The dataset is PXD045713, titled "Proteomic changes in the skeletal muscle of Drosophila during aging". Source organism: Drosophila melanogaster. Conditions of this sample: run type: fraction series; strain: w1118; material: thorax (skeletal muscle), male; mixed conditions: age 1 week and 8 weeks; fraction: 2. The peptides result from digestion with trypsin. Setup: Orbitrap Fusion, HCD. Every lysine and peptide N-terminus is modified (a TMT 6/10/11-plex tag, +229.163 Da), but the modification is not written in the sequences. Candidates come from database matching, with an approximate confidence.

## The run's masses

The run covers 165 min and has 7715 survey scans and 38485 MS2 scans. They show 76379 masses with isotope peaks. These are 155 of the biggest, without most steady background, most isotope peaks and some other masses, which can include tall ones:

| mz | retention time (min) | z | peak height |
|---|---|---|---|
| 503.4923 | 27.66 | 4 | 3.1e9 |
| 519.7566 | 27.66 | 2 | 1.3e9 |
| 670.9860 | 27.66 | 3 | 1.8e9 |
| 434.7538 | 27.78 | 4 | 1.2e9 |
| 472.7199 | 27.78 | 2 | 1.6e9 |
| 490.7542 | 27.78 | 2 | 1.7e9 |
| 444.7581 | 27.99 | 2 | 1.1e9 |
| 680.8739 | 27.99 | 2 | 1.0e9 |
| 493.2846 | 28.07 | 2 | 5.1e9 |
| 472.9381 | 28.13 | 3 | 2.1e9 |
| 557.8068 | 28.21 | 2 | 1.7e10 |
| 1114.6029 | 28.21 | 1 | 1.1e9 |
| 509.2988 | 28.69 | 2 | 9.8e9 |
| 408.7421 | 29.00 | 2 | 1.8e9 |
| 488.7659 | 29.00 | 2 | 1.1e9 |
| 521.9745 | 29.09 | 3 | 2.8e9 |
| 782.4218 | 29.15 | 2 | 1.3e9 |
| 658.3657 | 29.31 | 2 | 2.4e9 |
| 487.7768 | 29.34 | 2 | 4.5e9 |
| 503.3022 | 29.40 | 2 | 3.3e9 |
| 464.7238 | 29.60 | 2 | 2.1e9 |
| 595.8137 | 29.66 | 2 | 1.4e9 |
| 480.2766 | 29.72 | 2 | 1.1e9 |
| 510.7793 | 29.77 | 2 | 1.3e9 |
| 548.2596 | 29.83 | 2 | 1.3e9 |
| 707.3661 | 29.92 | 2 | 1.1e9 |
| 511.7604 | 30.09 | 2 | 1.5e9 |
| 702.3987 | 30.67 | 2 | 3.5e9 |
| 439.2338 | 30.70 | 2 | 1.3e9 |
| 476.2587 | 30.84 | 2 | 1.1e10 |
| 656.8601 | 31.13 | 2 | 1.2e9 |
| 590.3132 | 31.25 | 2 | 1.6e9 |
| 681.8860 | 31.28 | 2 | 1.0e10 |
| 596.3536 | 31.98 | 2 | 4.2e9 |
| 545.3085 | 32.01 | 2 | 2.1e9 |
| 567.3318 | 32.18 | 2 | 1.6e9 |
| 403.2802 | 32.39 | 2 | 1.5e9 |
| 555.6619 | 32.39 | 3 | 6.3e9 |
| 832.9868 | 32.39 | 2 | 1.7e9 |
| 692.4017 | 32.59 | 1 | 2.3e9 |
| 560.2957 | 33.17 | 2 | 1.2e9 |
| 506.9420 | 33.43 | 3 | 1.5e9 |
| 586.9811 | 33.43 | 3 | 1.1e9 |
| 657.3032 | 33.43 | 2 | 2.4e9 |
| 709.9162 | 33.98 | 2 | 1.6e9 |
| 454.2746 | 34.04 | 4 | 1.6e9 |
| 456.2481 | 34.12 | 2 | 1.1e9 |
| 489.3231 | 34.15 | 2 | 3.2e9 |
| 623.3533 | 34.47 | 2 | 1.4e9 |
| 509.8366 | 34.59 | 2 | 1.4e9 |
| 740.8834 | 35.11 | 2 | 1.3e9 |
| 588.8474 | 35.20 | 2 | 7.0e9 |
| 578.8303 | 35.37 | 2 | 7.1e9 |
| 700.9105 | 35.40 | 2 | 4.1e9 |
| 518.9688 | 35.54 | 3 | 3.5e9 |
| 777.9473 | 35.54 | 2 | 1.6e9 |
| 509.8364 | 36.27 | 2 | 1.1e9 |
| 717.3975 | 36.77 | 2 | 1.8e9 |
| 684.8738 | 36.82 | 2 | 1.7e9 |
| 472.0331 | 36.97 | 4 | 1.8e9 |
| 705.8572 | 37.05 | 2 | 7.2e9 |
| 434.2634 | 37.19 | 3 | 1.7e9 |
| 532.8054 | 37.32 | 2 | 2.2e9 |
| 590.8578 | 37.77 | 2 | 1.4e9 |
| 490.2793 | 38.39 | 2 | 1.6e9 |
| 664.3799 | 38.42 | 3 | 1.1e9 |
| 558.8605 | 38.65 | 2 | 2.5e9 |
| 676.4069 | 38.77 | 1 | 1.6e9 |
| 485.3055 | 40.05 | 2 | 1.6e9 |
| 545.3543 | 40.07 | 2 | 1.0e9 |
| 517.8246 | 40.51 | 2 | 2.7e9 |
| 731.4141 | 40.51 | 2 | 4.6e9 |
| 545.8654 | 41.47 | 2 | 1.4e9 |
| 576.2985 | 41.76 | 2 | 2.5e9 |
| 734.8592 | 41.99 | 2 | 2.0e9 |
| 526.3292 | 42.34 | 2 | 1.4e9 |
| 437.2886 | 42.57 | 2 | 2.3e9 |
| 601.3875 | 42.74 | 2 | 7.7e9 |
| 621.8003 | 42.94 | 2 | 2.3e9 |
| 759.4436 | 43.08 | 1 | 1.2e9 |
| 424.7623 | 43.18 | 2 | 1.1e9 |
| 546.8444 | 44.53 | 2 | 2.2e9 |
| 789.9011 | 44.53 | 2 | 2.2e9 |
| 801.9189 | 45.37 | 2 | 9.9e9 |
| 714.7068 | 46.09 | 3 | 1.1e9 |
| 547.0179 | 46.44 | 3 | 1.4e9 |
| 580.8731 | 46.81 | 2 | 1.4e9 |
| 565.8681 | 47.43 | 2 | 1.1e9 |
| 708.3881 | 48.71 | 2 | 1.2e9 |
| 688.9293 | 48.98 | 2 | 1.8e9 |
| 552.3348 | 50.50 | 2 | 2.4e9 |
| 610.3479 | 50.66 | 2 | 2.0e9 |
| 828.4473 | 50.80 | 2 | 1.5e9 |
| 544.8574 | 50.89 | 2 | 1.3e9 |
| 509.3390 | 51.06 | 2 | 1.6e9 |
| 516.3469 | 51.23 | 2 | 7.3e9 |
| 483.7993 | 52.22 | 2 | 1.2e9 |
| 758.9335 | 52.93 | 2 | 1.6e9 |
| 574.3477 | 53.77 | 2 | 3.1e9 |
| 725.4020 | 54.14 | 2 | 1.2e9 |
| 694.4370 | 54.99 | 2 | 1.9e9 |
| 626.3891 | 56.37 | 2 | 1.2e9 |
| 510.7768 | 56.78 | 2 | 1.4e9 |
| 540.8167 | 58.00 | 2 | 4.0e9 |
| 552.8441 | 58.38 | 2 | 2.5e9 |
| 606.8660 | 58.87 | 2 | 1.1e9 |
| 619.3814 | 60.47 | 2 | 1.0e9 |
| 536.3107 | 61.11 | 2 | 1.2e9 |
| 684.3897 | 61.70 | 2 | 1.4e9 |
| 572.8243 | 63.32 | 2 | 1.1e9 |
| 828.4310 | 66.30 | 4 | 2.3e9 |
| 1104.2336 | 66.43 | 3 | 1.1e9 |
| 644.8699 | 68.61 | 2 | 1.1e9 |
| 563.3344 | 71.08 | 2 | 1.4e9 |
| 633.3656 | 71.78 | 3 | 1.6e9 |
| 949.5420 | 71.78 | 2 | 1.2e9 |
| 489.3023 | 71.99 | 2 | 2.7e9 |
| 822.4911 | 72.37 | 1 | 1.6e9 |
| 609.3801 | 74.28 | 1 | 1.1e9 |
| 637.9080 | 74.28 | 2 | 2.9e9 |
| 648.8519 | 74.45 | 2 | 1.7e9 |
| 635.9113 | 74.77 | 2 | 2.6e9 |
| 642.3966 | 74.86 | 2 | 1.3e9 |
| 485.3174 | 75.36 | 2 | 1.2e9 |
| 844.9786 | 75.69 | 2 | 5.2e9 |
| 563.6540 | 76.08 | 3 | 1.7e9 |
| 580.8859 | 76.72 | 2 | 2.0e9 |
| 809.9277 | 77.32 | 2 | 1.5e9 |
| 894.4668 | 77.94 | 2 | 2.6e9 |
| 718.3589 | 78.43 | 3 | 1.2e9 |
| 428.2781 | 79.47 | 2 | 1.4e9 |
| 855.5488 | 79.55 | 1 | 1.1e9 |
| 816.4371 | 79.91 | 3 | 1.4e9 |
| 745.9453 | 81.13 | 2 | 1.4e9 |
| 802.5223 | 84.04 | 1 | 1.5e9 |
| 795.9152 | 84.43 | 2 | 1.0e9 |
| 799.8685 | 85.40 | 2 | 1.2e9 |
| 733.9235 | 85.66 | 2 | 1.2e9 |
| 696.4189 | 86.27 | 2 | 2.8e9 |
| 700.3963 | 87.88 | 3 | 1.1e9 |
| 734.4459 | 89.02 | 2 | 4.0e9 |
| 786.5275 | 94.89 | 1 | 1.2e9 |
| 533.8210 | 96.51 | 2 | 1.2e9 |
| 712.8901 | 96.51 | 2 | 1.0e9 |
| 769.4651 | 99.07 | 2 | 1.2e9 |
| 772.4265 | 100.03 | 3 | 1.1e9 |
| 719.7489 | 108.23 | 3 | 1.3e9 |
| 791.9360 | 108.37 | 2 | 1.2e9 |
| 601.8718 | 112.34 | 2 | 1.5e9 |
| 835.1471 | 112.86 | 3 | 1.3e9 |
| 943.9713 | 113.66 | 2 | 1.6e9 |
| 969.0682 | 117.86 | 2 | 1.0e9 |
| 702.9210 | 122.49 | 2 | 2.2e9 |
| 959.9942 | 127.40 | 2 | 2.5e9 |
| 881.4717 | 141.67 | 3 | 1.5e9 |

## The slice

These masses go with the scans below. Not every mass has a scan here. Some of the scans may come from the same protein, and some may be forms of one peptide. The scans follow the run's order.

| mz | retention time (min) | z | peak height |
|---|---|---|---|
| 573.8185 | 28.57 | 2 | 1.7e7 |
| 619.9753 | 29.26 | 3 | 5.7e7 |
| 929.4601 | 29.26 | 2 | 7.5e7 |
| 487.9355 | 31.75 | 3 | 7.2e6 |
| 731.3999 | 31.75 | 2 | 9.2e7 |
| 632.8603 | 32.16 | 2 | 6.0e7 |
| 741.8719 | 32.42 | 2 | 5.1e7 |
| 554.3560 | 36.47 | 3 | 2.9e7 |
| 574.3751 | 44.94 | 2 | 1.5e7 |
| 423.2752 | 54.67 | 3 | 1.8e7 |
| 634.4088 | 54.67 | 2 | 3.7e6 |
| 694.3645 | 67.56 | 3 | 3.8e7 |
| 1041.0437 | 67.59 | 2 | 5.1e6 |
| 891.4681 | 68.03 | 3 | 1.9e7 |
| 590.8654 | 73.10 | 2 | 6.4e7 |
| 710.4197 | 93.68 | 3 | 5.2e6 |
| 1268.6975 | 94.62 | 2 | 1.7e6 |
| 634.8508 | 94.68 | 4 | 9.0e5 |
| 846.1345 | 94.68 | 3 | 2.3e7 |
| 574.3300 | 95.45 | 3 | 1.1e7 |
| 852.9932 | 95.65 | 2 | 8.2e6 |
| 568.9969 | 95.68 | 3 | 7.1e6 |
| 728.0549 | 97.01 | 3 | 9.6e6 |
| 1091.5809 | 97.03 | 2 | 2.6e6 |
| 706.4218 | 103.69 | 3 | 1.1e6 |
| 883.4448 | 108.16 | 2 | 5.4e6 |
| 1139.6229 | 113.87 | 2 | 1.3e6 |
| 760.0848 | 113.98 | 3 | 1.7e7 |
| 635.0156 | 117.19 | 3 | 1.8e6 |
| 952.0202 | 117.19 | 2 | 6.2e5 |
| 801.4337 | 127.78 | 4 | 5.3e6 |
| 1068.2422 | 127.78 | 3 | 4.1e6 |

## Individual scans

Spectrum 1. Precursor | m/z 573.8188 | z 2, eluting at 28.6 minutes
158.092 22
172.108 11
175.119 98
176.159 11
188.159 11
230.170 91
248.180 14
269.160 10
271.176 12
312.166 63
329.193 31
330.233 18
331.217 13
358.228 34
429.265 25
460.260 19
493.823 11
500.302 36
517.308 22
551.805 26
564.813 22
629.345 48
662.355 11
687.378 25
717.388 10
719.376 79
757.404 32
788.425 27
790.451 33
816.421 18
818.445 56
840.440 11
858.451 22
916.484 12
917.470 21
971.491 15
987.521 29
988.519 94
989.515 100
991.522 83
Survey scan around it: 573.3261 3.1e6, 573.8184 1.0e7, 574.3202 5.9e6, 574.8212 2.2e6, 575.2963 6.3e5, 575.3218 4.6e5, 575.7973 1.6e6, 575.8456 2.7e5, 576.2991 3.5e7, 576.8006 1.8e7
Candidate: TETTGVPGR [99%]
From: Guanylate cyclase soluble subunit beta-1 (Gycbeta100B, Q9VA09)
Interpreted peaks:
175.119 → y1
230.170 → cleaved tag
719.376 → b5
312.166 → y3-NH3
818.445 → b6
790.451 → a6
329.193 → y3
687.378 → y7
158.092 → y1-NH3
564.813 → p-H2O++
460.260 → b2
816.421 → y8
331.217 → b1
662.355 → b4

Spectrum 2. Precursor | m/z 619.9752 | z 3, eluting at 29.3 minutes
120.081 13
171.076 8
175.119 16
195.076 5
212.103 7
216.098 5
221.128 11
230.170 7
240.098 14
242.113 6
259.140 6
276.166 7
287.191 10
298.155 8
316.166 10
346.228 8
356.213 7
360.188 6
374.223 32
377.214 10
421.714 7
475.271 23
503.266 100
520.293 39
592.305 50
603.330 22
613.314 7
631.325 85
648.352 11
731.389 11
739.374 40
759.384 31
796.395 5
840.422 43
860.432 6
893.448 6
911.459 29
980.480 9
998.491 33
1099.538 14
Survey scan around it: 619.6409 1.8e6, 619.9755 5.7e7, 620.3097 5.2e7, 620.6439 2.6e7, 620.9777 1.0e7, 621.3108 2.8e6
Candidate: GSEQQTSATFSQTTR [99%]
From: Eukaryotic translation initiation factor 4G1, isoform B (eIF4G1, A8DZ29)
Interpreted peaks:
503.266 → b3
631.325 → b4
592.305 → y5
840.422 → y7
739.374 → y6
998.491 → y9
374.223 → b2
759.384 → b5
911.459 → y8
475.271 → a3
603.330 → a4
175.119 → y1
1099.538 → y10
120.081 → Imm-F
731.389 → a5
287.191 → b1
377.214 → y3
980.480 → y9-H2O
346.228 → a2
356.213 → b2-H2O
613.314 → b4-H2O
230.170 → cleaved tag
276.166 → y2
893.448 → y8-H2O
860.432 → b6
360.188 → y3-NH3
259.140 → y2-NH3
216.098 → internal SQ

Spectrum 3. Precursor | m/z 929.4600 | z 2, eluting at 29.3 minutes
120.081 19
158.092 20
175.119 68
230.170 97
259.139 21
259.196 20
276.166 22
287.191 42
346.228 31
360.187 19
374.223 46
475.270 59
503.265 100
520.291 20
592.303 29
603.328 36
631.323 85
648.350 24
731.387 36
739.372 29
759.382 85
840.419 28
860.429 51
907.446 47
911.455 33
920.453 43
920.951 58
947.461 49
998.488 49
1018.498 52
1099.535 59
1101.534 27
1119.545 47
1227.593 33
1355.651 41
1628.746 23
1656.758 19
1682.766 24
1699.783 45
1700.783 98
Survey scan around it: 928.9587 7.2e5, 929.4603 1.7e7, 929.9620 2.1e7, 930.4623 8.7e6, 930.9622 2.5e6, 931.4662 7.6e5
The same neutral mass as scan 2, at another charge and at about the same time. Shared peaks include that scan's y1, y2, y5, y6, y7, y8, y9 and y10.
Candidate: GSEQQTSATFSQTTR [99%]
From: Eukaryotic translation initiation factor 4G1, isoform B (eIF4G1, A8DZ29)
Interpreted peaks:
503.265 → b3
230.170 → cleaved tag
631.323 → b4
759.382 → b5
175.119 → y1
475.270 → a3
1099.535 → y10
920.951 → p-NH3++
1018.498 → b8
860.429 → b6
998.488 → y9
947.461 → b7
1119.545 → b9
374.223 → b2
920.453 → p-H2O++
287.191 → b1
1355.651 → y12
731.387 → a5
603.328 → a4
911.455 → y8
1227.593 → y11
346.228 → a2
592.303 → y5
739.372 → y6
840.419 → y7
1101.534 → b9-H2O
276.166 → y2
259.139 → y2-NH3
259.196 → a1
158.092 → y1-NH3
120.081 → Imm-F
360.187 → y3-NH3

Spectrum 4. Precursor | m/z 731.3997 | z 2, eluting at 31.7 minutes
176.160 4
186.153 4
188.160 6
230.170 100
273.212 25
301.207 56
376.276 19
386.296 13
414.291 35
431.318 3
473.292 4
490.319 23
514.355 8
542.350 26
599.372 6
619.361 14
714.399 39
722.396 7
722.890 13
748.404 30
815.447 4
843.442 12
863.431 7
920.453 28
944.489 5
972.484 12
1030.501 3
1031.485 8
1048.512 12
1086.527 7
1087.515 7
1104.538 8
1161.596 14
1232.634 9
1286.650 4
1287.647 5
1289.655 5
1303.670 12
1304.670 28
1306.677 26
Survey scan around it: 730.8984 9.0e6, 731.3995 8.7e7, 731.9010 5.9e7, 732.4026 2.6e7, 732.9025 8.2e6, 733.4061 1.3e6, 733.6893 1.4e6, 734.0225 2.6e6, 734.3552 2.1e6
Candidate: ALQGDEENK [99%]
From: E3 SUMO-protein ligase RanBP2 (Nup358, A0A0B4K7J2)
Interpreted peaks:
230.170 → cleaved tag
301.207 → b1
714.399 → b5
414.291 → b2
748.404 → y4
920.453 → y6
542.350 → b3
273.212 → a1
490.319 → y2
376.276 → y1
619.361 → y3
1161.596 → y8
722.890 → p-NH3++
386.296 → a2
843.442 → b6
972.484 → b7
1048.512 → y7
1031.485 → y7-NH3
514.355 → a3
1086.527 → b8
722.396 → p-H2O++
863.431 → y5
599.372 → b4
944.489 → a7
473.292 → y2-NH3
815.447 → a6
1030.501 → y7-H2O

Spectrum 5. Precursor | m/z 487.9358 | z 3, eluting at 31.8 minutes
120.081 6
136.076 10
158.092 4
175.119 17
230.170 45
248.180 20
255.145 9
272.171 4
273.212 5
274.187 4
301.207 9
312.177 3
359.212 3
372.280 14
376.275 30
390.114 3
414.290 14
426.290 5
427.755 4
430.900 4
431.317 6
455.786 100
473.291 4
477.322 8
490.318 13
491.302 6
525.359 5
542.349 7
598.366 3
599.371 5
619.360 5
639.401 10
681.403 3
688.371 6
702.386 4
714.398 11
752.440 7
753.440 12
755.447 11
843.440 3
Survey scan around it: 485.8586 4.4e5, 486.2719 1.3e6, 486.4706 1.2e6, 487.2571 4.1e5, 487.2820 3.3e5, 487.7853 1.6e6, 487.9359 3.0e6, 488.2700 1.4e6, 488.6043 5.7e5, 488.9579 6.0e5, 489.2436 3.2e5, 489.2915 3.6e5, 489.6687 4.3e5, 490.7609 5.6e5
Same neutral mass as scan 4, at another charge and at about the same time. Shared peaks include scan 4's b2, b3, b4, b5, b6, y1, y2 and y3.
Candidate: ALQGDEENK [99%]
From: E3 SUMO-protein ligase RanBP2 (Nup358, A0A0B4K7J2)
Interpreted peaks:
230.170 → cleaved tag
376.275 → y1
414.290 → b2
490.318 → y2
714.398 → b5
301.207 → b1
542.349 → b3
599.371 → b4
273.212 → a1
619.360 → y3
473.291 → y2-NH3
843.440 → b6

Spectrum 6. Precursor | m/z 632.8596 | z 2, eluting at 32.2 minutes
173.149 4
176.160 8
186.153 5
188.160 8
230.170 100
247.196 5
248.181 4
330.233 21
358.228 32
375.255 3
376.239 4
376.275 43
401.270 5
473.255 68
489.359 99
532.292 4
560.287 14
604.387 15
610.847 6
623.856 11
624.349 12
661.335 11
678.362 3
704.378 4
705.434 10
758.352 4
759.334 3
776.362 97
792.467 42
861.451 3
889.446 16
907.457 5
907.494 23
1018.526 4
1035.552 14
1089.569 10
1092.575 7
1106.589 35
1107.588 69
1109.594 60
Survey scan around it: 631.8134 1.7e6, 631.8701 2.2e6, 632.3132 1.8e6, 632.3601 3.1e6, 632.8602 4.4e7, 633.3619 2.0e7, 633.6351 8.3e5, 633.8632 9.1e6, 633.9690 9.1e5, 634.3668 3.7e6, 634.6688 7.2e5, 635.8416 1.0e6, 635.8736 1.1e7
Candidate: QDSTDLK [99%]
From: Eukaryotic translation initiation factor 4G1, isoform B (eIF4G1, A8DZ29)
Interpreted peaks:
230.170 → cleaved tag
489.359 → y2
776.362 → b5
473.255 → b2
376.275 → y1
792.467 → y5
358.228 → b1
907.494 → y6
330.233 → a1
889.446 → b6
604.387 → y3
560.287 → b3
624.349 → p-NH3++
623.856 → p-H2O++
661.335 → b4
705.434 → y4
758.352 → b5-H2O
532.292 → a3
861.451 → a6
759.334 → b5-NH3

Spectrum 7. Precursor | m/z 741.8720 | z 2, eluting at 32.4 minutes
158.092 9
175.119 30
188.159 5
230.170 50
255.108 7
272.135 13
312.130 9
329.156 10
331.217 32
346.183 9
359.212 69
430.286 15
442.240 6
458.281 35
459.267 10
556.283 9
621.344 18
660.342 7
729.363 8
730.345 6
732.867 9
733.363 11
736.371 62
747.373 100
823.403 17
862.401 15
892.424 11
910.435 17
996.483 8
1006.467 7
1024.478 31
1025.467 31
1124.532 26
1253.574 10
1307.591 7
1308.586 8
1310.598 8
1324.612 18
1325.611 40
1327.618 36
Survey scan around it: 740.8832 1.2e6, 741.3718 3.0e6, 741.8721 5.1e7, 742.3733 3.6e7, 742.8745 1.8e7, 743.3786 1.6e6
Candidate: EVYDSSNLGNR [99%]
From: E3 SUMO-protein ligase RanBP2 (Nup358, A0A0B4K7J2)
Interpreted peaks:
747.373 → y7
359.212 → b1
736.371 → b4
230.170 → cleaved tag
458.281 → b2
331.217 → a1
1025.467 → y9
1024.478 → b7
175.119 → y1
1124.532 → y10
621.344 → b3
910.435 → b6
823.403 → b5
862.401 → y8
430.286 → a2
272.135 → y2-NH3
892.424 → b6-H2O
733.363 → p-NH3++
459.267 → y4
329.156 → y3-NH3
346.183 → y3
158.092 → y1-NH3
732.867 → p-H2O++
556.283 → y5-NH3
996.483 → a7
729.363 → y7-H2O
1006.467 → b7-H2O
660.342 → y6
442.240 → y4-NH3
730.345 → y7-NH3

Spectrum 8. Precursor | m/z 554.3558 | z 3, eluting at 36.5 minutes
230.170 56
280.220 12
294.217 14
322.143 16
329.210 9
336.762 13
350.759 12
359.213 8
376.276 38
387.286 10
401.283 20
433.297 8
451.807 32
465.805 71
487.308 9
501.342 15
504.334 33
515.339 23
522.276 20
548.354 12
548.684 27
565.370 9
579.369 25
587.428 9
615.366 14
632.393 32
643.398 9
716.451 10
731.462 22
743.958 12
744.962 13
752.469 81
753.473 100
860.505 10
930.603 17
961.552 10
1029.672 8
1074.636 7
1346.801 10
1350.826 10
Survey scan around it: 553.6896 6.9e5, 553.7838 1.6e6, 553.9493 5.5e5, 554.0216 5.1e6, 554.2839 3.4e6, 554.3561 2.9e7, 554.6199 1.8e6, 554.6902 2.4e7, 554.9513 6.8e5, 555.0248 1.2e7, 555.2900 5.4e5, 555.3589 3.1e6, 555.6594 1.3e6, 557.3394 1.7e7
Candidate: KLTEVQQK [99%]
From: Accessory gland protein Acp36DE (Acp36DE, Q9V3R1)
Interpreted peaks:
465.805 → b4++
230.170 → cleaved tag
376.276 → y1
504.334 → y2
632.393 → y3
548.684 → p-NH3+++
579.369 → b6++
515.339 → b5++
731.462 → y4
401.283 → b3++
930.603 → b4
294.217 → b1++
615.366 → y3-NH3
350.759 → b2++
548.354 → p-H2O+++
860.505 → y5
961.552 → y6
643.398 → b7++
587.428 → b1
487.308 → y2-NH3
1029.672 → b5
1074.636 → y7

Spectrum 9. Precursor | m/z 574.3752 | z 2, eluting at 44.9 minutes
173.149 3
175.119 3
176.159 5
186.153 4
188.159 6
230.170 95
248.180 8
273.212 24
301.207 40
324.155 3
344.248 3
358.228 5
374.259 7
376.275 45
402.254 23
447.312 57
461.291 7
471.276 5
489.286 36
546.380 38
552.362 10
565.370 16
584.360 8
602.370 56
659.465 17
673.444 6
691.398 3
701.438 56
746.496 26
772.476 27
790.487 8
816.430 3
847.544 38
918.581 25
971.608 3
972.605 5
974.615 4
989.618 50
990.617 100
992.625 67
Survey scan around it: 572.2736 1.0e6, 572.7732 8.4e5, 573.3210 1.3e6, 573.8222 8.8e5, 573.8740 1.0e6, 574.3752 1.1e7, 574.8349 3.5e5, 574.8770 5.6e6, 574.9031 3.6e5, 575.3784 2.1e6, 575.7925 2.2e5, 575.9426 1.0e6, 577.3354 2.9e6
Candidate: ATSLVAK [95%]
From: FI17836p1 (Dmel\CG17111, Q9VCR4)
Interpreted peaks:
230.170 → cleaved tag
447.312 → y2
602.370 → b4
701.438 → b5
376.275 → y1
301.207 → b1
546.380 → y3
847.544 → y6
489.286 → b3
772.476 → b6
746.496 → y5
273.212 → a1
402.254 → b2
659.465 → y4
565.370 → p-H2O++
584.360 → b4-H2O
374.259 → a2
461.291 → a3
673.444 → a5
471.276 → b3-H2O

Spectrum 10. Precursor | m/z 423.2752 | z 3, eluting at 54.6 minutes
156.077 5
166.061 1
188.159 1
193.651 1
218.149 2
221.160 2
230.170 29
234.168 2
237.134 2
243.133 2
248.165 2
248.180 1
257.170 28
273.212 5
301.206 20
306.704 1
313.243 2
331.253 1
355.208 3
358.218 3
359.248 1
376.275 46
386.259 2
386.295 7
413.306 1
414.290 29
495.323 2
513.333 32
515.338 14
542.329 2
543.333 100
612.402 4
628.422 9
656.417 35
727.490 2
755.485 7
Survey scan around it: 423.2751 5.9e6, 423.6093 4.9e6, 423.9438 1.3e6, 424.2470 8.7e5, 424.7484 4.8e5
Candidate: AIELVHK [99%]
From: AT02348p (UQCR-C2, Q9VV75)
Interpreted peaks:
543.333 → b3
376.275 → y1
656.417 → b4
513.333 → y2
230.170 → cleaved tag
414.290 → b2
257.170 → y2++
301.206 → b1
515.338 → a3
628.422 → a4
755.485 → b5
386.295 → a2
273.212 → a1
612.402 → y3
495.323 → y2-H2O
727.490 → a5
243.133 → internal IE
237.134 → internal VH
306.704 → y3++
359.248 → y1-NH3

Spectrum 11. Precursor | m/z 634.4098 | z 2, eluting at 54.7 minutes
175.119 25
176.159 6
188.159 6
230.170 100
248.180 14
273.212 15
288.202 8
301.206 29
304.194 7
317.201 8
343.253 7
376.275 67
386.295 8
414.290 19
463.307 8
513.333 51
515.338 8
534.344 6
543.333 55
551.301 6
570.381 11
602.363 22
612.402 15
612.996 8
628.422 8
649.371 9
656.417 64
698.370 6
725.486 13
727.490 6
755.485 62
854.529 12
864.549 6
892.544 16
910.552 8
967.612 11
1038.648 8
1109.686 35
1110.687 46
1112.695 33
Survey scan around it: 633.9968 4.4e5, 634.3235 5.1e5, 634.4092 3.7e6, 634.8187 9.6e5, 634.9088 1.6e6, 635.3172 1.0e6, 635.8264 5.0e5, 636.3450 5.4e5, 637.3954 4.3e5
Same neutral mass as scan 10, in a different charge state and at about the same time. Recurring here: that scan's b1, b2, b3, b4, b5, y1, y2 and y3.
Candidate: AIELVHK [99%]
From: AT02348p (UQCR-C2, Q9VV75)
Interpreted peaks:
230.170 → cleaved tag
376.275 → y1
656.417 → b4
755.485 → b5
543.333 → b3
513.333 → y2
301.206 → b1
414.290 → b2
892.544 → b6
273.212 → a1
612.402 → y3
725.486 → y4
854.529 → y5
967.612 → y6
386.295 → a2
628.422 → a4
515.338 → a3
727.490 → a5
864.549 → a6

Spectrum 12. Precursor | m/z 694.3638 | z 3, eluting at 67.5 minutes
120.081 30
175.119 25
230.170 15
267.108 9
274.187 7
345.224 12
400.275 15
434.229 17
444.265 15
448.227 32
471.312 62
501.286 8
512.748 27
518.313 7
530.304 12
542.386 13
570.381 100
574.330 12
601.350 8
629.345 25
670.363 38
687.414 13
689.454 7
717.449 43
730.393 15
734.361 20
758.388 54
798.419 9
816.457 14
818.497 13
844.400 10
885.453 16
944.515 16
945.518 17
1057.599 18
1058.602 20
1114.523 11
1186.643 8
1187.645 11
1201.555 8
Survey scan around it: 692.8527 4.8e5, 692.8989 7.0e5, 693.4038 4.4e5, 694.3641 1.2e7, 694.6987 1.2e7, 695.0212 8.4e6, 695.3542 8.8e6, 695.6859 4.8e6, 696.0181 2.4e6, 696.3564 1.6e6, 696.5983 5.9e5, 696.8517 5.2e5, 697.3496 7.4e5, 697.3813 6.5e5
Candidate: VDGQEHELQELAQISR [99%]
From: Ribosome-recycling factor, mitochondrial (mRRF1, Q8T0M6)
Interpreted peaks:
758.388 → b5
448.227 → b6++
512.748 → b7++
629.345 → b4
175.119 → y1
1058.602 → y9 isotope
1057.599 → y9
945.518 → y8 isotope
944.515 → y8
444.265 → b2
730.393 → a5
230.170 → cleaved tag
816.457 → y7
687.414 → y6
574.330 → y5
1187.645 → y10 isotope
601.350 → a4
1186.643 → y10
501.286 → b3
Another precursor seems to contribute: GLAVFTSGGDSQGM[Oxidation]NAAVR/3 at m/z 695.02, with y2 274.187, y3 345.224, b2 400.275, b3 471.312, y5 530.304, b4 570.381, b5 717.449, y7 734.361, b6 818.497

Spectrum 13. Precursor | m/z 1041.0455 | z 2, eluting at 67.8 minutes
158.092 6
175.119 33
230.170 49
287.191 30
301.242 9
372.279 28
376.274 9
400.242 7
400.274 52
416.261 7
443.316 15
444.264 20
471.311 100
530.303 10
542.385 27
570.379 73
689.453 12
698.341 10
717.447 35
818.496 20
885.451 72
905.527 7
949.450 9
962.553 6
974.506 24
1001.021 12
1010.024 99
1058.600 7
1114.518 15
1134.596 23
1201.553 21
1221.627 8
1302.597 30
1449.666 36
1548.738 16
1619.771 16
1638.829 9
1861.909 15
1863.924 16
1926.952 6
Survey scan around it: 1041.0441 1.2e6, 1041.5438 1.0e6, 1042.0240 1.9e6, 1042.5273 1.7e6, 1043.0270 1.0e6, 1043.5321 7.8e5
Candidate: VDGQEHELQELAQISR [60%]
From: Ribosome-recycling factor, mitochondrial (mRRF1, Q8T0M6), if the peptide is right
Interpreted peaks:
230.170 → cleaved tag
175.119 → y1
444.264 → b2
301.242 → a1
158.092 → y1-NH3
Another precursor seems to contribute: GLAVFTSGGDSQGM[Oxidation]NAAVR/2 at m/z 1042.02, with b2 400.274, y4 416.261, b3 471.311, y5 530.303, b4 570.379, b5 717.447, b6 818.496, b7 905.527, y9 949.450, b8 962.553, b10 1134.596, b11 1221.627

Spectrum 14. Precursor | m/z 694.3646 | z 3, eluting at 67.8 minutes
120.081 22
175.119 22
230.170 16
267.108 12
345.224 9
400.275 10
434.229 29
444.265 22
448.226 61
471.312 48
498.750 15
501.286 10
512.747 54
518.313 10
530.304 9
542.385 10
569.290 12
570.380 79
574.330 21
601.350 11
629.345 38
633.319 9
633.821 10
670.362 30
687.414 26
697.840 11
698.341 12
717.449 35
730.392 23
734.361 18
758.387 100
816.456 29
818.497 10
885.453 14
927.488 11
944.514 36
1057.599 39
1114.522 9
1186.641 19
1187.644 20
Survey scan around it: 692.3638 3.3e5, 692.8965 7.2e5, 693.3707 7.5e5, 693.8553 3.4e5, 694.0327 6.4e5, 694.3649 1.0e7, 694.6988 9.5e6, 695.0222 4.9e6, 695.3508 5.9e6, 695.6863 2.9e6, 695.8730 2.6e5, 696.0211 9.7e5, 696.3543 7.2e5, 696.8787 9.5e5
The same precursor as scan 12 and at about the same time. Recurring here: that scan's b7++, y1, y5, y6, y7, y8, y9 and y10.
Candidate: VDGQEHELQELAQISR [99%]
From: Ribosome-recycling factor, mitochondrial (mRRF1, Q8T0M6)
Interpreted peaks:
758.387 → b5
448.226 → b6++
512.747 → b7++
1057.599 → y9
629.345 → b4
944.514 → y8
816.456 → y7
687.414 → y6
730.392 → a5
444.265 → b2
175.119 → y1
574.330 → y5
1187.644 → y10 isotope
1186.641 → y10
230.170 → cleaved tag
698.341 → b10++ isotope
569.290 → b8++
267.108 → internal EH
601.350 → a4
927.488 → y8-NH3
697.840 → b10++
633.821 → b9++ isotope
501.286 → b3
633.319 → b9++
Another precursor seems to contribute: GLAVFTSGGDSQGM[Oxidation]NAAVR/3 at m/z 695.02, with y3 345.224, b2 400.275, b3 471.312, y5 530.304, b4 570.380, b5 717.449, y7 734.361, b6 818.497

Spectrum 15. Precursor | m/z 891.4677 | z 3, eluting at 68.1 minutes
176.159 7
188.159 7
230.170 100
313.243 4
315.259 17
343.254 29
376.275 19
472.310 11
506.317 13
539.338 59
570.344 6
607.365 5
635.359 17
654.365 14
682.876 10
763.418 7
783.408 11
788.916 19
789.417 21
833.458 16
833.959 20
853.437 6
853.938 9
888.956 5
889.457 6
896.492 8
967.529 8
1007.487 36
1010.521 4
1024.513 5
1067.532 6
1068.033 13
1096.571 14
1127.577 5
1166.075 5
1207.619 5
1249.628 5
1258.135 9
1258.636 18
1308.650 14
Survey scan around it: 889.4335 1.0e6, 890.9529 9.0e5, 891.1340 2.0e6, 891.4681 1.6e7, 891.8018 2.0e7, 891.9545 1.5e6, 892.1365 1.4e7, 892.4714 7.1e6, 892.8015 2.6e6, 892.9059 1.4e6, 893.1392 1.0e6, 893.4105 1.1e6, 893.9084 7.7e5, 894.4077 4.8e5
Candidate: LYEQEDKPDEALEDYK [99%]
From: Tetratricopeptide repeat protein 1 (Ttc1, Q9VEV3)
Interpreted peaks:
230.170 → cleaved tag
539.338 → y2
1007.487 → b6
343.254 → b1
789.417 → b9++ isotope
833.959 → y10++ isotope
788.916 → b9++
376.275 → y1
315.259 → a1
635.359 → b3
833.458 → y10++
654.365 → y3
1096.571 → y7
1308.650 → y9
1068.033 → b14++ isotope
506.317 → b2
783.408 → y4
682.876 → b7++
853.938 → b10++ isotope
967.529 → y6
896.492 → y5
763.418 → b4
889.457 → b11++ isotope
570.344 → internal DKP
1067.532 → b14++
853.437 → b10++
607.365 → a3
888.956 → b11++
1010.521 → y13-H2O++

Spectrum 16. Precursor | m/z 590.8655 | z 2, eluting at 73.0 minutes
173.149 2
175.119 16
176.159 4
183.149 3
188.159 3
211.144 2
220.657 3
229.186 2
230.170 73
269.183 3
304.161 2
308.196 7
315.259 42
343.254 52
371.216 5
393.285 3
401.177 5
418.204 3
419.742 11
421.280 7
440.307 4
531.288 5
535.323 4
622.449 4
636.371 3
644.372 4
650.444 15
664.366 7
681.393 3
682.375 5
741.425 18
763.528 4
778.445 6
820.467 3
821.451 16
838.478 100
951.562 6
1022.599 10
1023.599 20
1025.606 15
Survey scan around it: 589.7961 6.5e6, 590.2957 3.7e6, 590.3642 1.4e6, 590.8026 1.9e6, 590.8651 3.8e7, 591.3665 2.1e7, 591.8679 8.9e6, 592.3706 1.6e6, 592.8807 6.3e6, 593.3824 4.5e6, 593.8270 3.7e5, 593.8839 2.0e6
Candidate: LPPIINER [99%]
From: Tetratricopeptide repeat protein 1 (Ttc1, Q9VEV3)
Interpreted peaks:
838.478 → y7
230.170 → cleaved tag
343.254 → b1
315.259 → a1
741.425 → y6
175.119 → y1
821.451 → y7-NH3
650.444 → b4
419.742 → y7++
421.280 → internal PPII
308.196 → internal PPI
664.366 → internal PPIINE
531.288 → y4
371.216 → y6++
401.177 → y3-NH3
440.307 → b2
763.528 → b5
535.323 → internal PPIIN
622.449 → a4
644.372 → y5
820.467 → y7-H2O
418.204 → y3
183.149 → internal PI-CO
211.144 → internal PI
304.161 → y2

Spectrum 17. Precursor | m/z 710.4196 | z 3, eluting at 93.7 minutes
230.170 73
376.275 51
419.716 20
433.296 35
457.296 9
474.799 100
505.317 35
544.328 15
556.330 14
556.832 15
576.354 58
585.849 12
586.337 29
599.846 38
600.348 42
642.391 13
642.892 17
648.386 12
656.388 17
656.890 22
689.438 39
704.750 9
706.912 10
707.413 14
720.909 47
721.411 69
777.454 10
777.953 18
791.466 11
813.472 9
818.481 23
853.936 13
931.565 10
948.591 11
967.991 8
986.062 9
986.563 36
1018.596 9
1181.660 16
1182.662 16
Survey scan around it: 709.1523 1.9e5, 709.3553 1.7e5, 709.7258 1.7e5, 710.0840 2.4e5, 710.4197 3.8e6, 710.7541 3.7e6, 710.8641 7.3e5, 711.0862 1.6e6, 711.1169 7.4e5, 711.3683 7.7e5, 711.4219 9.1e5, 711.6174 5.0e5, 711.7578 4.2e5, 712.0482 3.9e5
Candidate: FKVDYSLELAEK [99%]
From: SD11922p (Spn55B, Q7JV69)
Interpreted peaks:
474.799 → b4++
230.170 → cleaved tag
721.411 → b8++ isotope
576.354 → y3
376.275 → y1
720.909 → b8++
600.348 → b6++ isotope
689.438 → y4
599.846 → b6++
505.317 → y2
818.481 → y5
656.890 → b7++ isotope
777.953 → b9++ isotope
656.388 → b7++
1182.662 → y8 isotope
1181.660 → y8
556.832 → b5++ isotope
556.330 → b5++
948.591 → b4
931.565 → y6
777.454 → b9++
704.750 → p-NH3+++
1018.596 → y7

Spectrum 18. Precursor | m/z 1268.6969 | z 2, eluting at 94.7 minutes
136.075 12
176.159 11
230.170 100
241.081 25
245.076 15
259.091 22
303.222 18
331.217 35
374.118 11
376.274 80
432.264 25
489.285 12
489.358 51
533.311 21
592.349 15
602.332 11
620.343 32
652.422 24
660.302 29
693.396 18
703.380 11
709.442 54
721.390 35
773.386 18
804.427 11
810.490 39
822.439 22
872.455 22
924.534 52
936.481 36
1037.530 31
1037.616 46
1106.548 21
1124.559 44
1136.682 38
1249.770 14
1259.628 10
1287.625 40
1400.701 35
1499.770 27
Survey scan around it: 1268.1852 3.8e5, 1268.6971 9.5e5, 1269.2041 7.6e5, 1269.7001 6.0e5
Candidate: TTTSTTNTSYIVLNTGYLK [99%]
From: LD04844p (Dmel\CG1572, Q9VYX8)
Interpreted peaks:
230.170 → cleaved tag
376.274 → y1
709.442 → y4
924.534 → y6
489.358 → y2
1037.616 → y7
1124.559 → b9
1287.625 → b10
810.490 → y5
1136.682 → y8
936.481 → b7
331.217 → b1
721.390 → b5
1400.701 → b11
620.343 → b4
1037.530 → b8
1499.770 → b12
432.264 → b2
652.422 → y3
822.439 → b6
1106.548 → b9-H2O
533.311 → b3
693.396 → a5
303.222 → a1
592.349 → a4
1249.770 → y9
136.075 → Imm-Y
602.332 → b4-H2O
804.427 → b6-H2O
703.380 → b5-H2O
1259.628 → a10

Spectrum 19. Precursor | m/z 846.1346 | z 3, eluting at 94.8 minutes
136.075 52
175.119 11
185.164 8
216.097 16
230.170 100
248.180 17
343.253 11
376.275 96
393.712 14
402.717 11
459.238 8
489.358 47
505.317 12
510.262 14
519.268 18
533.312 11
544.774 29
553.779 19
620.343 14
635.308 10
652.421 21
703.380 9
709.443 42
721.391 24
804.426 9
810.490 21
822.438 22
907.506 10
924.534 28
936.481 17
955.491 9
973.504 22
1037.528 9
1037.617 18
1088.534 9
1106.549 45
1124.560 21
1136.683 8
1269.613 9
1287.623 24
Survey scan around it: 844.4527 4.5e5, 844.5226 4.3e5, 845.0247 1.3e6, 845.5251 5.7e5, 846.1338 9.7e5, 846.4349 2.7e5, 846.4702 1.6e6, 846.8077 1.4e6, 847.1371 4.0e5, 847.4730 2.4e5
Same neutral mass as scan 18, at another charge and at about the same time. The peaks in common include scan 18's y1, y2, y3, y4, y5, y6, y7 and y8.
Candidate: TTTSTTNTSYIVLNTGYLK [99%]
From: LD04844p (Dmel\CG1572, Q9VYX8)
Interpreted peaks:
230.170 → cleaved tag
376.275 → y1
136.075 → Imm-Y
489.358 → y2
1106.549 → b9-H2O
709.443 → y4
924.534 → y6
721.391 → b5
1287.623 → b10
822.438 → b6
810.490 → y5
1124.560 → b9
652.421 → y3
1037.617 → y7
936.481 → b7
216.097 → internal TN
620.343 → b4
505.317 → a3
533.312 → b3
907.506 → y6-NH3
1269.613 → b10-H2O
703.380 → b5-H2O
804.426 → b6-H2O
1037.528 → b8
1136.683 → y8

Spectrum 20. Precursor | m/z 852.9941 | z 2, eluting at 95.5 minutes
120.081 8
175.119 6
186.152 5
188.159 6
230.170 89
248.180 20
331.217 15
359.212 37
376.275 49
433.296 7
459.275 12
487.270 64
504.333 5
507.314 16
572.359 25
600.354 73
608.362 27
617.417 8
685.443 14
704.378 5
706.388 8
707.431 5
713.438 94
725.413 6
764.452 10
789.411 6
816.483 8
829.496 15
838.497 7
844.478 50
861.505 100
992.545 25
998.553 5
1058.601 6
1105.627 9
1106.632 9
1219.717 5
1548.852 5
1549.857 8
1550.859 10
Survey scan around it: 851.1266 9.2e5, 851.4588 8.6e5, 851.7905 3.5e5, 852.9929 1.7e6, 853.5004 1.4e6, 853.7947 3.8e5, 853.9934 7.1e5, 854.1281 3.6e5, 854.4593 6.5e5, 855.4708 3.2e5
Candidate: EQLLMPGVTMK [99%]
From: Larval serum protein 1 beta chain (Lsp1beta, P11996)
Interpreted peaks:
861.505 → y6
713.438 → b4
230.170 → cleaved tag
600.354 → b3
487.270 → b2
844.478 → b5
376.275 → y1
359.212 → b1
608.362 → y3
992.545 → y7
572.359 → a3
507.314 → y2
331.217 → a1
685.443 → a4
459.275 → a2
764.452 → y5
1106.632 → y8 isotope
1105.627 → y8
816.483 → a5
707.431 → y4
998.553 → b7

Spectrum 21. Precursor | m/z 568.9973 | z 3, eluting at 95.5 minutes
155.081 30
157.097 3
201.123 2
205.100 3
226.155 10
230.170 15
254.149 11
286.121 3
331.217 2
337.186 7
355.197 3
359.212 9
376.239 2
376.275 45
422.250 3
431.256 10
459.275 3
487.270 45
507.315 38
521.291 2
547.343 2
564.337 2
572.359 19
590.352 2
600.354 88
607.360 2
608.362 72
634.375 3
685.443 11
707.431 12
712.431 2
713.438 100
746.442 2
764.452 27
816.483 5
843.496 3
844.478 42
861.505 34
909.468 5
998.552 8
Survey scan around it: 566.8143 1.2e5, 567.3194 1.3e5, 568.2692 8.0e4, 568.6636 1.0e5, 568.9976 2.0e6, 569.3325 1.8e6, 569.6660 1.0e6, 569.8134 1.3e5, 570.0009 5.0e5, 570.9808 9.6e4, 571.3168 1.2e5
Same neutral mass as scan 20, in a different charge state and at about the same time. The peaks in common include that scan's b5, b7, y1, y2, y3, y4, y5 and y6.
Candidate: EQLLMPGVTMK [99%]
From: Larval serum protein 1 beta chain (Lsp1beta, P11996)
Interpreted peaks:
713.438 → b4
600.354 → b3
608.362 → y3
376.275 → y1
487.270 → b2
844.478 → b5
507.315 → y2
861.505 → y6
155.081 → internal PG
764.452 → y5
572.359 → a3
230.170 → cleaved tag
707.431 → y4
254.149 → internal PGV
685.443 → a4
431.256 → y6++
359.212 → b1
998.552 → b7
816.483 → a5
355.197 → internal PGVT
459.275 → a2
157.097 → internal GV
422.250 → y6-H2O++
286.121 → internal MPG
843.496 → y6-H2O
590.352 → y3-H2O
746.442 → y5-H2O
331.217 → a1
201.123 → internal VT

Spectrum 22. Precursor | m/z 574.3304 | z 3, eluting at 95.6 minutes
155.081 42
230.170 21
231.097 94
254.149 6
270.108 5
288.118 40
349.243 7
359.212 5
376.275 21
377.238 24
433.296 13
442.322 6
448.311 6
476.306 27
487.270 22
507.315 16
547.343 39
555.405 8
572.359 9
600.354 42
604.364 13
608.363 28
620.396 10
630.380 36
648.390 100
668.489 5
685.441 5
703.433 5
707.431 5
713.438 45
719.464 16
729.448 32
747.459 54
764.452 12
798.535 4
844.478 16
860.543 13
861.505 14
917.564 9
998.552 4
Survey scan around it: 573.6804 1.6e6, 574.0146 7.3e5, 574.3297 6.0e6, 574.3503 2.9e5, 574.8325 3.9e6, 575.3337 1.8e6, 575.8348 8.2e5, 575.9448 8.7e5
Against scan 20, this peptide measures about 16.00 Da heavier. The peaks in common include that scan's b3, b4, y1, y2, y3, y4, y5 and y6.
Candidate: EQLLM[Oxidation]PGVTMK [98%]
From: Larval serum protein 1 beta chain (Lsp1beta, P11996)
Interpreted peaks:
713.438 → b4
600.354 → b3
608.363 → y3
487.270 → b2
376.275 → y1
230.170 → cleaved tag
844.478 → y6-NH3
507.315 → y2
861.505 → y6
764.452 → y5
572.359 → a3
254.149 → internal PGV
685.441 → a4
707.431 → y4
359.212 → b1

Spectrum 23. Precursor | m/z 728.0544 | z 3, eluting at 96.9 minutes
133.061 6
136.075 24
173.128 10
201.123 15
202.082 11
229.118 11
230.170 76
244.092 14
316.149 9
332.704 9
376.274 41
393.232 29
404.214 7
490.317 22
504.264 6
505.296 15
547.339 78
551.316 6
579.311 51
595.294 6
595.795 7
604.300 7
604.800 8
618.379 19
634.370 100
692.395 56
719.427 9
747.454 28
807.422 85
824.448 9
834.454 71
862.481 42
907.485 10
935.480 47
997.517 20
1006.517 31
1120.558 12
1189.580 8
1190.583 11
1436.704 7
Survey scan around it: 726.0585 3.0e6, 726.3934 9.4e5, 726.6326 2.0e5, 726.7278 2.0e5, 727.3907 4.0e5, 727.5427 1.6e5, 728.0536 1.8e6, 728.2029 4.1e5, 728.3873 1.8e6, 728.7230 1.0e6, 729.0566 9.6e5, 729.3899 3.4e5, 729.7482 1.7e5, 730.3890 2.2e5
Candidate: YWLDQANSLDLSGNK [99%]
From: E3 SUMO-protein ligase RanBP2 (Nup358, A0A0B4K7J2)
Interpreted peaks:
634.370 → y4
807.422 → b4
547.339 → y3
230.170 → cleaved tag
692.395 → b3
579.311 → b2
935.480 → b5
862.481 → y6
376.274 → y1
1006.517 → b6
393.232 → b1
747.454 → y5
136.075 → Imm-Y
490.317 → y2
201.123 → internal SL
244.092 → internal DQ
1120.558 → b7
202.082 → internal NS
229.118 → internal LD
1190.583 → b8-H2O isotope
173.128 → internal SL-CO
907.485 → a5
316.149 → internal SLD
1189.580 → b8-H2O
551.316 → a2

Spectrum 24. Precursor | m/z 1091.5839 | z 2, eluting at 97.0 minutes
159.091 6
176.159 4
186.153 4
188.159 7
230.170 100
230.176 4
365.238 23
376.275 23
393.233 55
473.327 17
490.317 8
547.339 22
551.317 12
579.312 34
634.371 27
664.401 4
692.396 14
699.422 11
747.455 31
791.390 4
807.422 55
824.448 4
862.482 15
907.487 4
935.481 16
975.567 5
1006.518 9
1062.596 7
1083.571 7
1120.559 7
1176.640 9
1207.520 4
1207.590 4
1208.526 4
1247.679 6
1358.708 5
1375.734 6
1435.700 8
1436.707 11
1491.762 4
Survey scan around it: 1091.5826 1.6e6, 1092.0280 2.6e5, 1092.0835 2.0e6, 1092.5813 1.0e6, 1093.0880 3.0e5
Same neutral mass as scan 23, in a different charge state and at about the same time. Shared peaks include that scan's b6, b7, y1, y2, y3, y4, y5 and y6.
Candidate: YWLDQANSLDLSGNK [99%]
From: E3 SUMO-protein ligase RanBP2 (Nup358, A0A0B4K7J2)
Interpreted peaks:
230.170 → cleaved tag
807.422 → b4
393.233 → b1
579.312 → b2
747.455 → y5
634.371 → y4
376.275 → y1
365.238 → a1
547.339 → y3
935.481 → b5
862.482 → y6
692.396 → b3
551.317 → a2
1436.707 → b10 isotope
1176.640 → y9
1006.518 → b6
1435.700 → b10
490.317 → y2
1062.596 → y8
1120.559 → b7
159.091 → Imm-W
1375.734 → y11
1247.679 → y10
975.567 → y7
1358.708 → y11-NH3
907.487 → a5
664.401 → a3
1207.590 → b8

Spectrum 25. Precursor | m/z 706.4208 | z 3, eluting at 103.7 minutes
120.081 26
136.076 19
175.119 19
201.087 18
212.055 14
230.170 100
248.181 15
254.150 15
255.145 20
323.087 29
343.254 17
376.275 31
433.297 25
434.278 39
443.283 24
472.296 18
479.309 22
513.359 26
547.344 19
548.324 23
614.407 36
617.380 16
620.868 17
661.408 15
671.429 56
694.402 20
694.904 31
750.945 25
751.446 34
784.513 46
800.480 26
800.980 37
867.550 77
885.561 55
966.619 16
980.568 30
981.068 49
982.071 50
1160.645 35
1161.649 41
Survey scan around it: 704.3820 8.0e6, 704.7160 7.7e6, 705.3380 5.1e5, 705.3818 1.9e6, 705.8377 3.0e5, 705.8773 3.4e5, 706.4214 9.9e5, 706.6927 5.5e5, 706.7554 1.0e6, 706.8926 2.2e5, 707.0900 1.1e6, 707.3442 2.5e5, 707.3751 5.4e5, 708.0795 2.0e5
Candidate: IEQKPGEFIVVFPR [99%]
From: Jumonji, AT rich interactive domain protein 2 (Jarid2, Q9VT00)
Interpreted peaks:
230.170 → cleaved tag
1161.649 → y10 isotope
800.980 → b10++ isotope
1160.645 → y10
751.446 → b9++ isotope
694.904 → b8++ isotope
120.081 → Imm-F
800.480 → b10++
750.945 → b9++
479.309 → b4++
694.402 → b8++
255.145 → y2-NH3
547.344 → b6-H2O++
175.119 → y1
472.296 → b2
343.254 → b1
620.868 → b7++
617.380 → y5

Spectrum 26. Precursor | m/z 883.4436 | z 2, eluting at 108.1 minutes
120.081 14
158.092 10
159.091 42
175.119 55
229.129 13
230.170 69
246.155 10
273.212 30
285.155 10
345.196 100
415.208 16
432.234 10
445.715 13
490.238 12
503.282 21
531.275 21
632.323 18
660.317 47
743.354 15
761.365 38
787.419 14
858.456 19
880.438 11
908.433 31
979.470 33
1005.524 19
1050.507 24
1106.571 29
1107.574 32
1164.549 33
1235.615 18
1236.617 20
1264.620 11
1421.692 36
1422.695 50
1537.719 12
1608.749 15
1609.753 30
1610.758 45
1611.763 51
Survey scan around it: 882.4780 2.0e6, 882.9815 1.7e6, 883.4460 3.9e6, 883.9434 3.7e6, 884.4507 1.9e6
Candidate: DWETFAANVAWAR [99%]
From: Larval serum protein 1 beta chain (Lsp1beta, P11996)
Interpreted peaks:
345.196 → b1
230.170 → cleaved tag
175.119 → y1
1422.695 → y12 isotope
660.317 → b3
159.091 → Imm-W
761.365 → b4
1421.692 → y12
979.470 → b6
1164.549 → b8
1107.574 → y10 isotope
908.433 → b5
1106.571 → y10
1050.507 → b7
531.275 → b2
1236.617 → y11 isotope
1005.524 → y9
858.456 → y8
632.323 → a3
1235.615 → y11
415.208 → y3-NH3
743.354 → b4-H2O
120.081 → Imm-F
787.419 → y7
229.129 → y2-NH3
880.438 → a5
246.155 → y2
158.092 → y1-NH3
285.155 → internal ANV
432.234 → y3

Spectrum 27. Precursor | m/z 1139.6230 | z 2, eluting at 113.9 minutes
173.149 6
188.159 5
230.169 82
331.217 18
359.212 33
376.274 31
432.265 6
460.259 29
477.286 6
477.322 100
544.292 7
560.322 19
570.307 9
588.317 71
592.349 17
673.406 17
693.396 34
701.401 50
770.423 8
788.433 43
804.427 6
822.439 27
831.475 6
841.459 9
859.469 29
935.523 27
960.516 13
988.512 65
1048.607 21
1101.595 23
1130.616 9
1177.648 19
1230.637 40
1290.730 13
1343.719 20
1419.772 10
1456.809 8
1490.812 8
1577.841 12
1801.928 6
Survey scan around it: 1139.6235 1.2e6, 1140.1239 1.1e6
Candidate: ETQLSAEIELLETDTK [99%]
From: Adaptor protein complex 2, mu subunit, isoform A (AP-2mu, O62530)
Interpreted peaks:
477.322 → y2
230.169 → cleaved tag
588.317 → b3
988.512 → b7
701.401 → b4
788.433 → b5
1230.637 → b9
693.396 → y4
359.212 → b1
376.274 → y1
859.469 → b6
460.259 → b2
822.439 → y5
935.523 → y6
1101.595 → b8
1048.607 → y7
1343.719 → b10
1177.648 → y8
560.322 → a3
331.217 → a1
592.349 → y3
673.406 → a4
1290.730 → y9
960.516 → y15++
1577.841 → y12
1419.772 → y10
841.459 → b6-H2O
570.307 → b3-H2O
1130.616 → p-H2O++
770.423 → b5-H2O
1490.812 → y11
1456.809 → b11
432.265 → a2
1801.928 → b14
804.427 → y5-H2O
831.475 → a6

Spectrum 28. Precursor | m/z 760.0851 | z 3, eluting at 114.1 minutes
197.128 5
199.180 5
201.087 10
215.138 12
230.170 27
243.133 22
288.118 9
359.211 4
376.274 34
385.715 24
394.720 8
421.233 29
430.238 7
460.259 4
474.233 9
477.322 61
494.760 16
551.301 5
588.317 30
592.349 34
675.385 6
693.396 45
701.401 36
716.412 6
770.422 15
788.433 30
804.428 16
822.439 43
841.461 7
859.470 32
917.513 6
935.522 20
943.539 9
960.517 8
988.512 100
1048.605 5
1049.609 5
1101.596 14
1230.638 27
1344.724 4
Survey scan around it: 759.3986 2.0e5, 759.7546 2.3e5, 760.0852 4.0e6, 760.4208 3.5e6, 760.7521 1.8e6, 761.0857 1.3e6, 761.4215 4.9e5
Same neutral mass as scan 27, at another charge and at about the same time. The peaks in common include scan 27's y1, y2, y3, y4, y5, y6, y7 and y15++.
Candidate: ETQLSAEIELLETDTK [99%]
From: Adaptor protein complex 2, mu subunit, isoform A (AP-2mu, O62530)
Interpreted peaks:
988.512 → b7
477.322 → y2
693.396 → y4
822.439 → y5
701.401 → b4
376.274 → y1
592.349 → y3
859.470 → b6
788.433 → b5
588.317 → b3
230.170 → cleaved tag
1230.638 → b9
243.133 → internal EI
935.522 → y6
804.428 → y5-H2O
770.422 → b5-H2O
1101.596 → b8
215.138 → internal EI-CO
201.087 → internal AE
288.118 → internal SAE
960.517 → y15++
841.461 → b6-H2O
675.385 → y4-H2O
917.513 → y6-H2O
1049.609 → y7 isotope
1048.605 → y7
460.259 → b2
359.211 → b1

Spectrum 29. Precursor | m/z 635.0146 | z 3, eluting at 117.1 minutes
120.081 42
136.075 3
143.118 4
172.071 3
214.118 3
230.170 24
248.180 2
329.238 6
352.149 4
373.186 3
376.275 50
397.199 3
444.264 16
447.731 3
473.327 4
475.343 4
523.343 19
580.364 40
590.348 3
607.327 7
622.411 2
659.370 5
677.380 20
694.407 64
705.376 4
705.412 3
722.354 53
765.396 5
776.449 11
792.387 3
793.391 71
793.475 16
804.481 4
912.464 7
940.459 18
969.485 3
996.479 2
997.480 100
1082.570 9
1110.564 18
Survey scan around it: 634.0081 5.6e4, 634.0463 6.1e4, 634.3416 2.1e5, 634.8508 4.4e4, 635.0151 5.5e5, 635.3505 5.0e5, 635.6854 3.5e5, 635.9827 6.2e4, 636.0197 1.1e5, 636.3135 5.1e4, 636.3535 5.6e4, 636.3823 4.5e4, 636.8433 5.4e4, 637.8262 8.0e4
Candidate: VDYDAFGLVNGFK [99%]
From: Dual E2 ubiquitin-conjugating enzyme/E3 ubiquitin-protein ligase BIRC6 (Bruce, A0A0B4KG50)
Interpreted peaks:
997.480 → b7
793.391 → b5
694.407 → y4
722.354 → b4
376.275 → y1
120.081 → Imm-F
580.364 → y3
230.170 → cleaved tag
677.380 → y4-NH3
523.343 → y2
1110.564 → b8
940.459 → b6
793.475 → y5
444.264 → b2
776.449 → y5-NH3
1082.570 → a8
912.464 → a6
607.327 → b3
329.238 → b1
765.396 → a5
214.118 → internal VN
136.075 → Imm-Y
969.485 → a7
172.071 → internal NG

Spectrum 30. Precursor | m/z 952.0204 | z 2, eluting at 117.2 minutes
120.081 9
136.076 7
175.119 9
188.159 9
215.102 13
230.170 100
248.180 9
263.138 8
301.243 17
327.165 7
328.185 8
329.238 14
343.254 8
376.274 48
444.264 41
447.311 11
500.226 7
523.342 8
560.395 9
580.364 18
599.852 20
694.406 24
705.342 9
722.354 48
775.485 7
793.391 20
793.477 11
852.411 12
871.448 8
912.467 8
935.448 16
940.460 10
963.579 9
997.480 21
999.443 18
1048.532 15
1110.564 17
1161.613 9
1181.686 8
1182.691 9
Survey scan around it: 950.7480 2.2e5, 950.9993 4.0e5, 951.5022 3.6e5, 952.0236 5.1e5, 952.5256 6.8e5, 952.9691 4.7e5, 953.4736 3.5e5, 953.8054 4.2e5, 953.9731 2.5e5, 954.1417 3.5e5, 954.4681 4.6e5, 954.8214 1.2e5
Same neutral mass as scan 29, at another charge and at about the same time. Shared peaks include scan 29's b6, b7, b8, y1, y2, y3, y4 and y5.
Candidate: VDYDAFGLVNGFK [99%]
From: Dual E2 ubiquitin-conjugating enzyme/E3 ubiquitin-protein ligase BIRC6 (Bruce, A0A0B4KG50)
Interpreted peaks:
230.170 → cleaved tag
722.354 → b4
376.274 → y1
444.264 → b2
694.406 → y4
997.480 → b7
793.391 → b5
580.364 → y3
1110.564 → b8
301.243 → a1
329.238 → b1
793.477 → y5
940.460 → b6
120.081 → Imm-F
963.579 → y7
1182.691 → y9 isotope
523.342 → y2
1181.686 → y9
912.467 → a6
136.076 → Imm-Y

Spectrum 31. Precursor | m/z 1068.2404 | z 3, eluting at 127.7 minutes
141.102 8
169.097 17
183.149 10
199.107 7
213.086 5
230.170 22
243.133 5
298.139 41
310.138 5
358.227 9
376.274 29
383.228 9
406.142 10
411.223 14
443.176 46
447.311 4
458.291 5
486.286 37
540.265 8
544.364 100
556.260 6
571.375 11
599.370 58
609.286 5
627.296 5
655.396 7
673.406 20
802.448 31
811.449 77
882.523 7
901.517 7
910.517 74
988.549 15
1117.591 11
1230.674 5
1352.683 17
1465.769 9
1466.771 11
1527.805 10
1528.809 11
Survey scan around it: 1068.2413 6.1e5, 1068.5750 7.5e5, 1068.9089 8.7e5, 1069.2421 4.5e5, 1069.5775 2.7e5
Candidate: GAQLPDVPTEDLPIPAEIESVEEPAK [99%]
From: RE19570p (Vps20-RA, E4NKK3)
Interpreted peaks:
544.364 → y3
811.449 → b6
910.517 → b7
599.370 → b4
443.176 → internal PTED
298.139 → internal PAE
486.286 → b3
802.448 → y5
376.274 → y1
230.170 → cleaved tag
673.406 → y4
1352.683 → b11
169.097 → internal PA
988.549 → y7
411.223 → internal IPAE
571.375 → a4
1117.591 → y8
1528.809 → y12 isotope
1466.771 → b12 isotope
1527.805 → y12
358.227 → b2
1465.769 → b12
540.265 → internal PAEIE
141.102 → internal PA-CO
655.396 → y4-H2O
199.107 → internal PT
901.517 → y6
882.523 → a7
556.260 → internal PTEDL
213.086 → internal PD
1230.674 → y9
627.296 → internal PAEIES
458.291 → a3
243.133 → internal EI
447.311 → y2

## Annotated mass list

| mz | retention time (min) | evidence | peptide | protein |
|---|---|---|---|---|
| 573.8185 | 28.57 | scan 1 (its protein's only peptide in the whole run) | TETTGVPGR | Gycbeta100B (rests on one peptide) |
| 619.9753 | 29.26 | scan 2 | GSEQQTSATFSQTTR | eIF4G1 |
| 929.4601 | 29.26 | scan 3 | GSEQQTSATFSQTTR | eIF4G1 |
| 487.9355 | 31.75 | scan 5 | ALQGDEENK | Nup358 |
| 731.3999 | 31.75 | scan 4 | ALQGDEENK | Nup358 |
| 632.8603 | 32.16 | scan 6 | QDSTDLK | eIF4G1 |
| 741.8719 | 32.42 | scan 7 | EVYDSSNLGNR | Nup358 |
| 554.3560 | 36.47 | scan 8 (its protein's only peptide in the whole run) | KLTEVQQK | Acp36DE (rests on one peptide) |
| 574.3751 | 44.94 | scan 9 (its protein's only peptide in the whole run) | ATSLVAK | FI17836p1 (Q9VCR4) (rests on one peptide) |
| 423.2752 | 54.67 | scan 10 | AIELVHK | UQCR-C2 |
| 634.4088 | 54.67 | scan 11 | AIELVHK | UQCR-C2 |
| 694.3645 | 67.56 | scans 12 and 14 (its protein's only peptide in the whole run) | VDGQEHELQELAQISR | mRRF1 (rests on one peptide) |
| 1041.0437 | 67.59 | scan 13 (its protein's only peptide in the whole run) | VDGQEHELQELAQISR (uncertain) | mRRF1, if the peptide is right (rests on one peptide) |
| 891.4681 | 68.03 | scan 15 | LYEQEDKPDEALEDYK | Ttc1 |
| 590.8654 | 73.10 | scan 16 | LPPIINER | Ttc1 |
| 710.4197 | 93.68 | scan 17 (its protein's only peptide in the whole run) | FKVDYSLELAEK | Spn55B (rests on one peptide) |
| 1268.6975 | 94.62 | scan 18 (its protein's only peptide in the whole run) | TTTSTTNTSYIVLNTGYLK | LD04844p (Q9VYX8) (rests on one peptide) |
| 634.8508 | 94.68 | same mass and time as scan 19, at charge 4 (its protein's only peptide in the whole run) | TTTSTTNTSYIVLNTGYLK | LD04844p (Q9VYX8) (rests on one peptide) |
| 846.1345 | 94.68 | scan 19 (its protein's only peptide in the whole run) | TTTSTTNTSYIVLNTGYLK | LD04844p (Q9VYX8) (rests on one peptide) |
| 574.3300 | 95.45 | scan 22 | EQLLM[Oxidation]PGVTMK | Lsp1beta |
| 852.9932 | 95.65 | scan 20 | EQLLMPGVTMK | Lsp1beta |
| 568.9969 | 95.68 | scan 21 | EQLLMPGVTMK | Lsp1beta |
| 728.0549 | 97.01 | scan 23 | YWLDQANSLDLSGNK | Nup358 |
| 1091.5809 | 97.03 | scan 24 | YWLDQANSLDLSGNK | Nup358 |
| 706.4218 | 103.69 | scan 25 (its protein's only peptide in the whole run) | IEQKPGEFIVVFPR | Jarid2 (rests on one peptide) |
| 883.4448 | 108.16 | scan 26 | DWETFAANVAWAR | Lsp1beta |
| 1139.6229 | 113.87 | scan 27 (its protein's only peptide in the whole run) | ETQLSAEIELLETDTK | AP-2mu (rests on one peptide) |
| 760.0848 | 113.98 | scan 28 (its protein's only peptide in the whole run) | ETQLSAEIELLETDTK | AP-2mu (rests on one peptide) |
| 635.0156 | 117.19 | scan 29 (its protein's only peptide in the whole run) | VDYDAFGLVNGFK | Bruce (rests on one peptide) |
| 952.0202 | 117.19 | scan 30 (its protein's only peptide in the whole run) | VDYDAFGLVNGFK | Bruce (rests on one peptide) |
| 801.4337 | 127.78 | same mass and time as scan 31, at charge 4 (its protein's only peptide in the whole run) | GAQLPDVPTEDLPIPAEIESVEEPAK | Vps20-RA (rests on one peptide) |
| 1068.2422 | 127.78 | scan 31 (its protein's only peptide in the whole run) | GAQLPDVPTEDLPIPAEIESVEEPAK | Vps20-RA (rests on one peptide) |

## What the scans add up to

- Scans 2, 3 and 6: 2 peptides of Eukaryotic translation initiation factor 4G1, isoform B (eIF4G1, A8DZ29). These scans cover residues 839-845 and 1529-1543 of its 1919 residues.
- Scans 4, 5, 7, 23 and 24: 3 peptides of E3 SUMO-protein ligase RanBP2 (Nup358, A0A0B4K7J2). These scans cover residues 119-133, 563-573 and 2699-2707 of its 2718 residues.
- Scans 15 and 16: 2 peptides of Tetratricopeptide repeat protein 1 (Ttc1, Q9VEV3). These scans cover residues 176-191 and 210-217 of its 263 residues.
- Scans 20, 21, 22 and 26: 2 peptides of Larval serum protein 1 beta chain (Lsp1beta, P11996). These scans cover residues 118-130 and 509-519 of its 789 residues.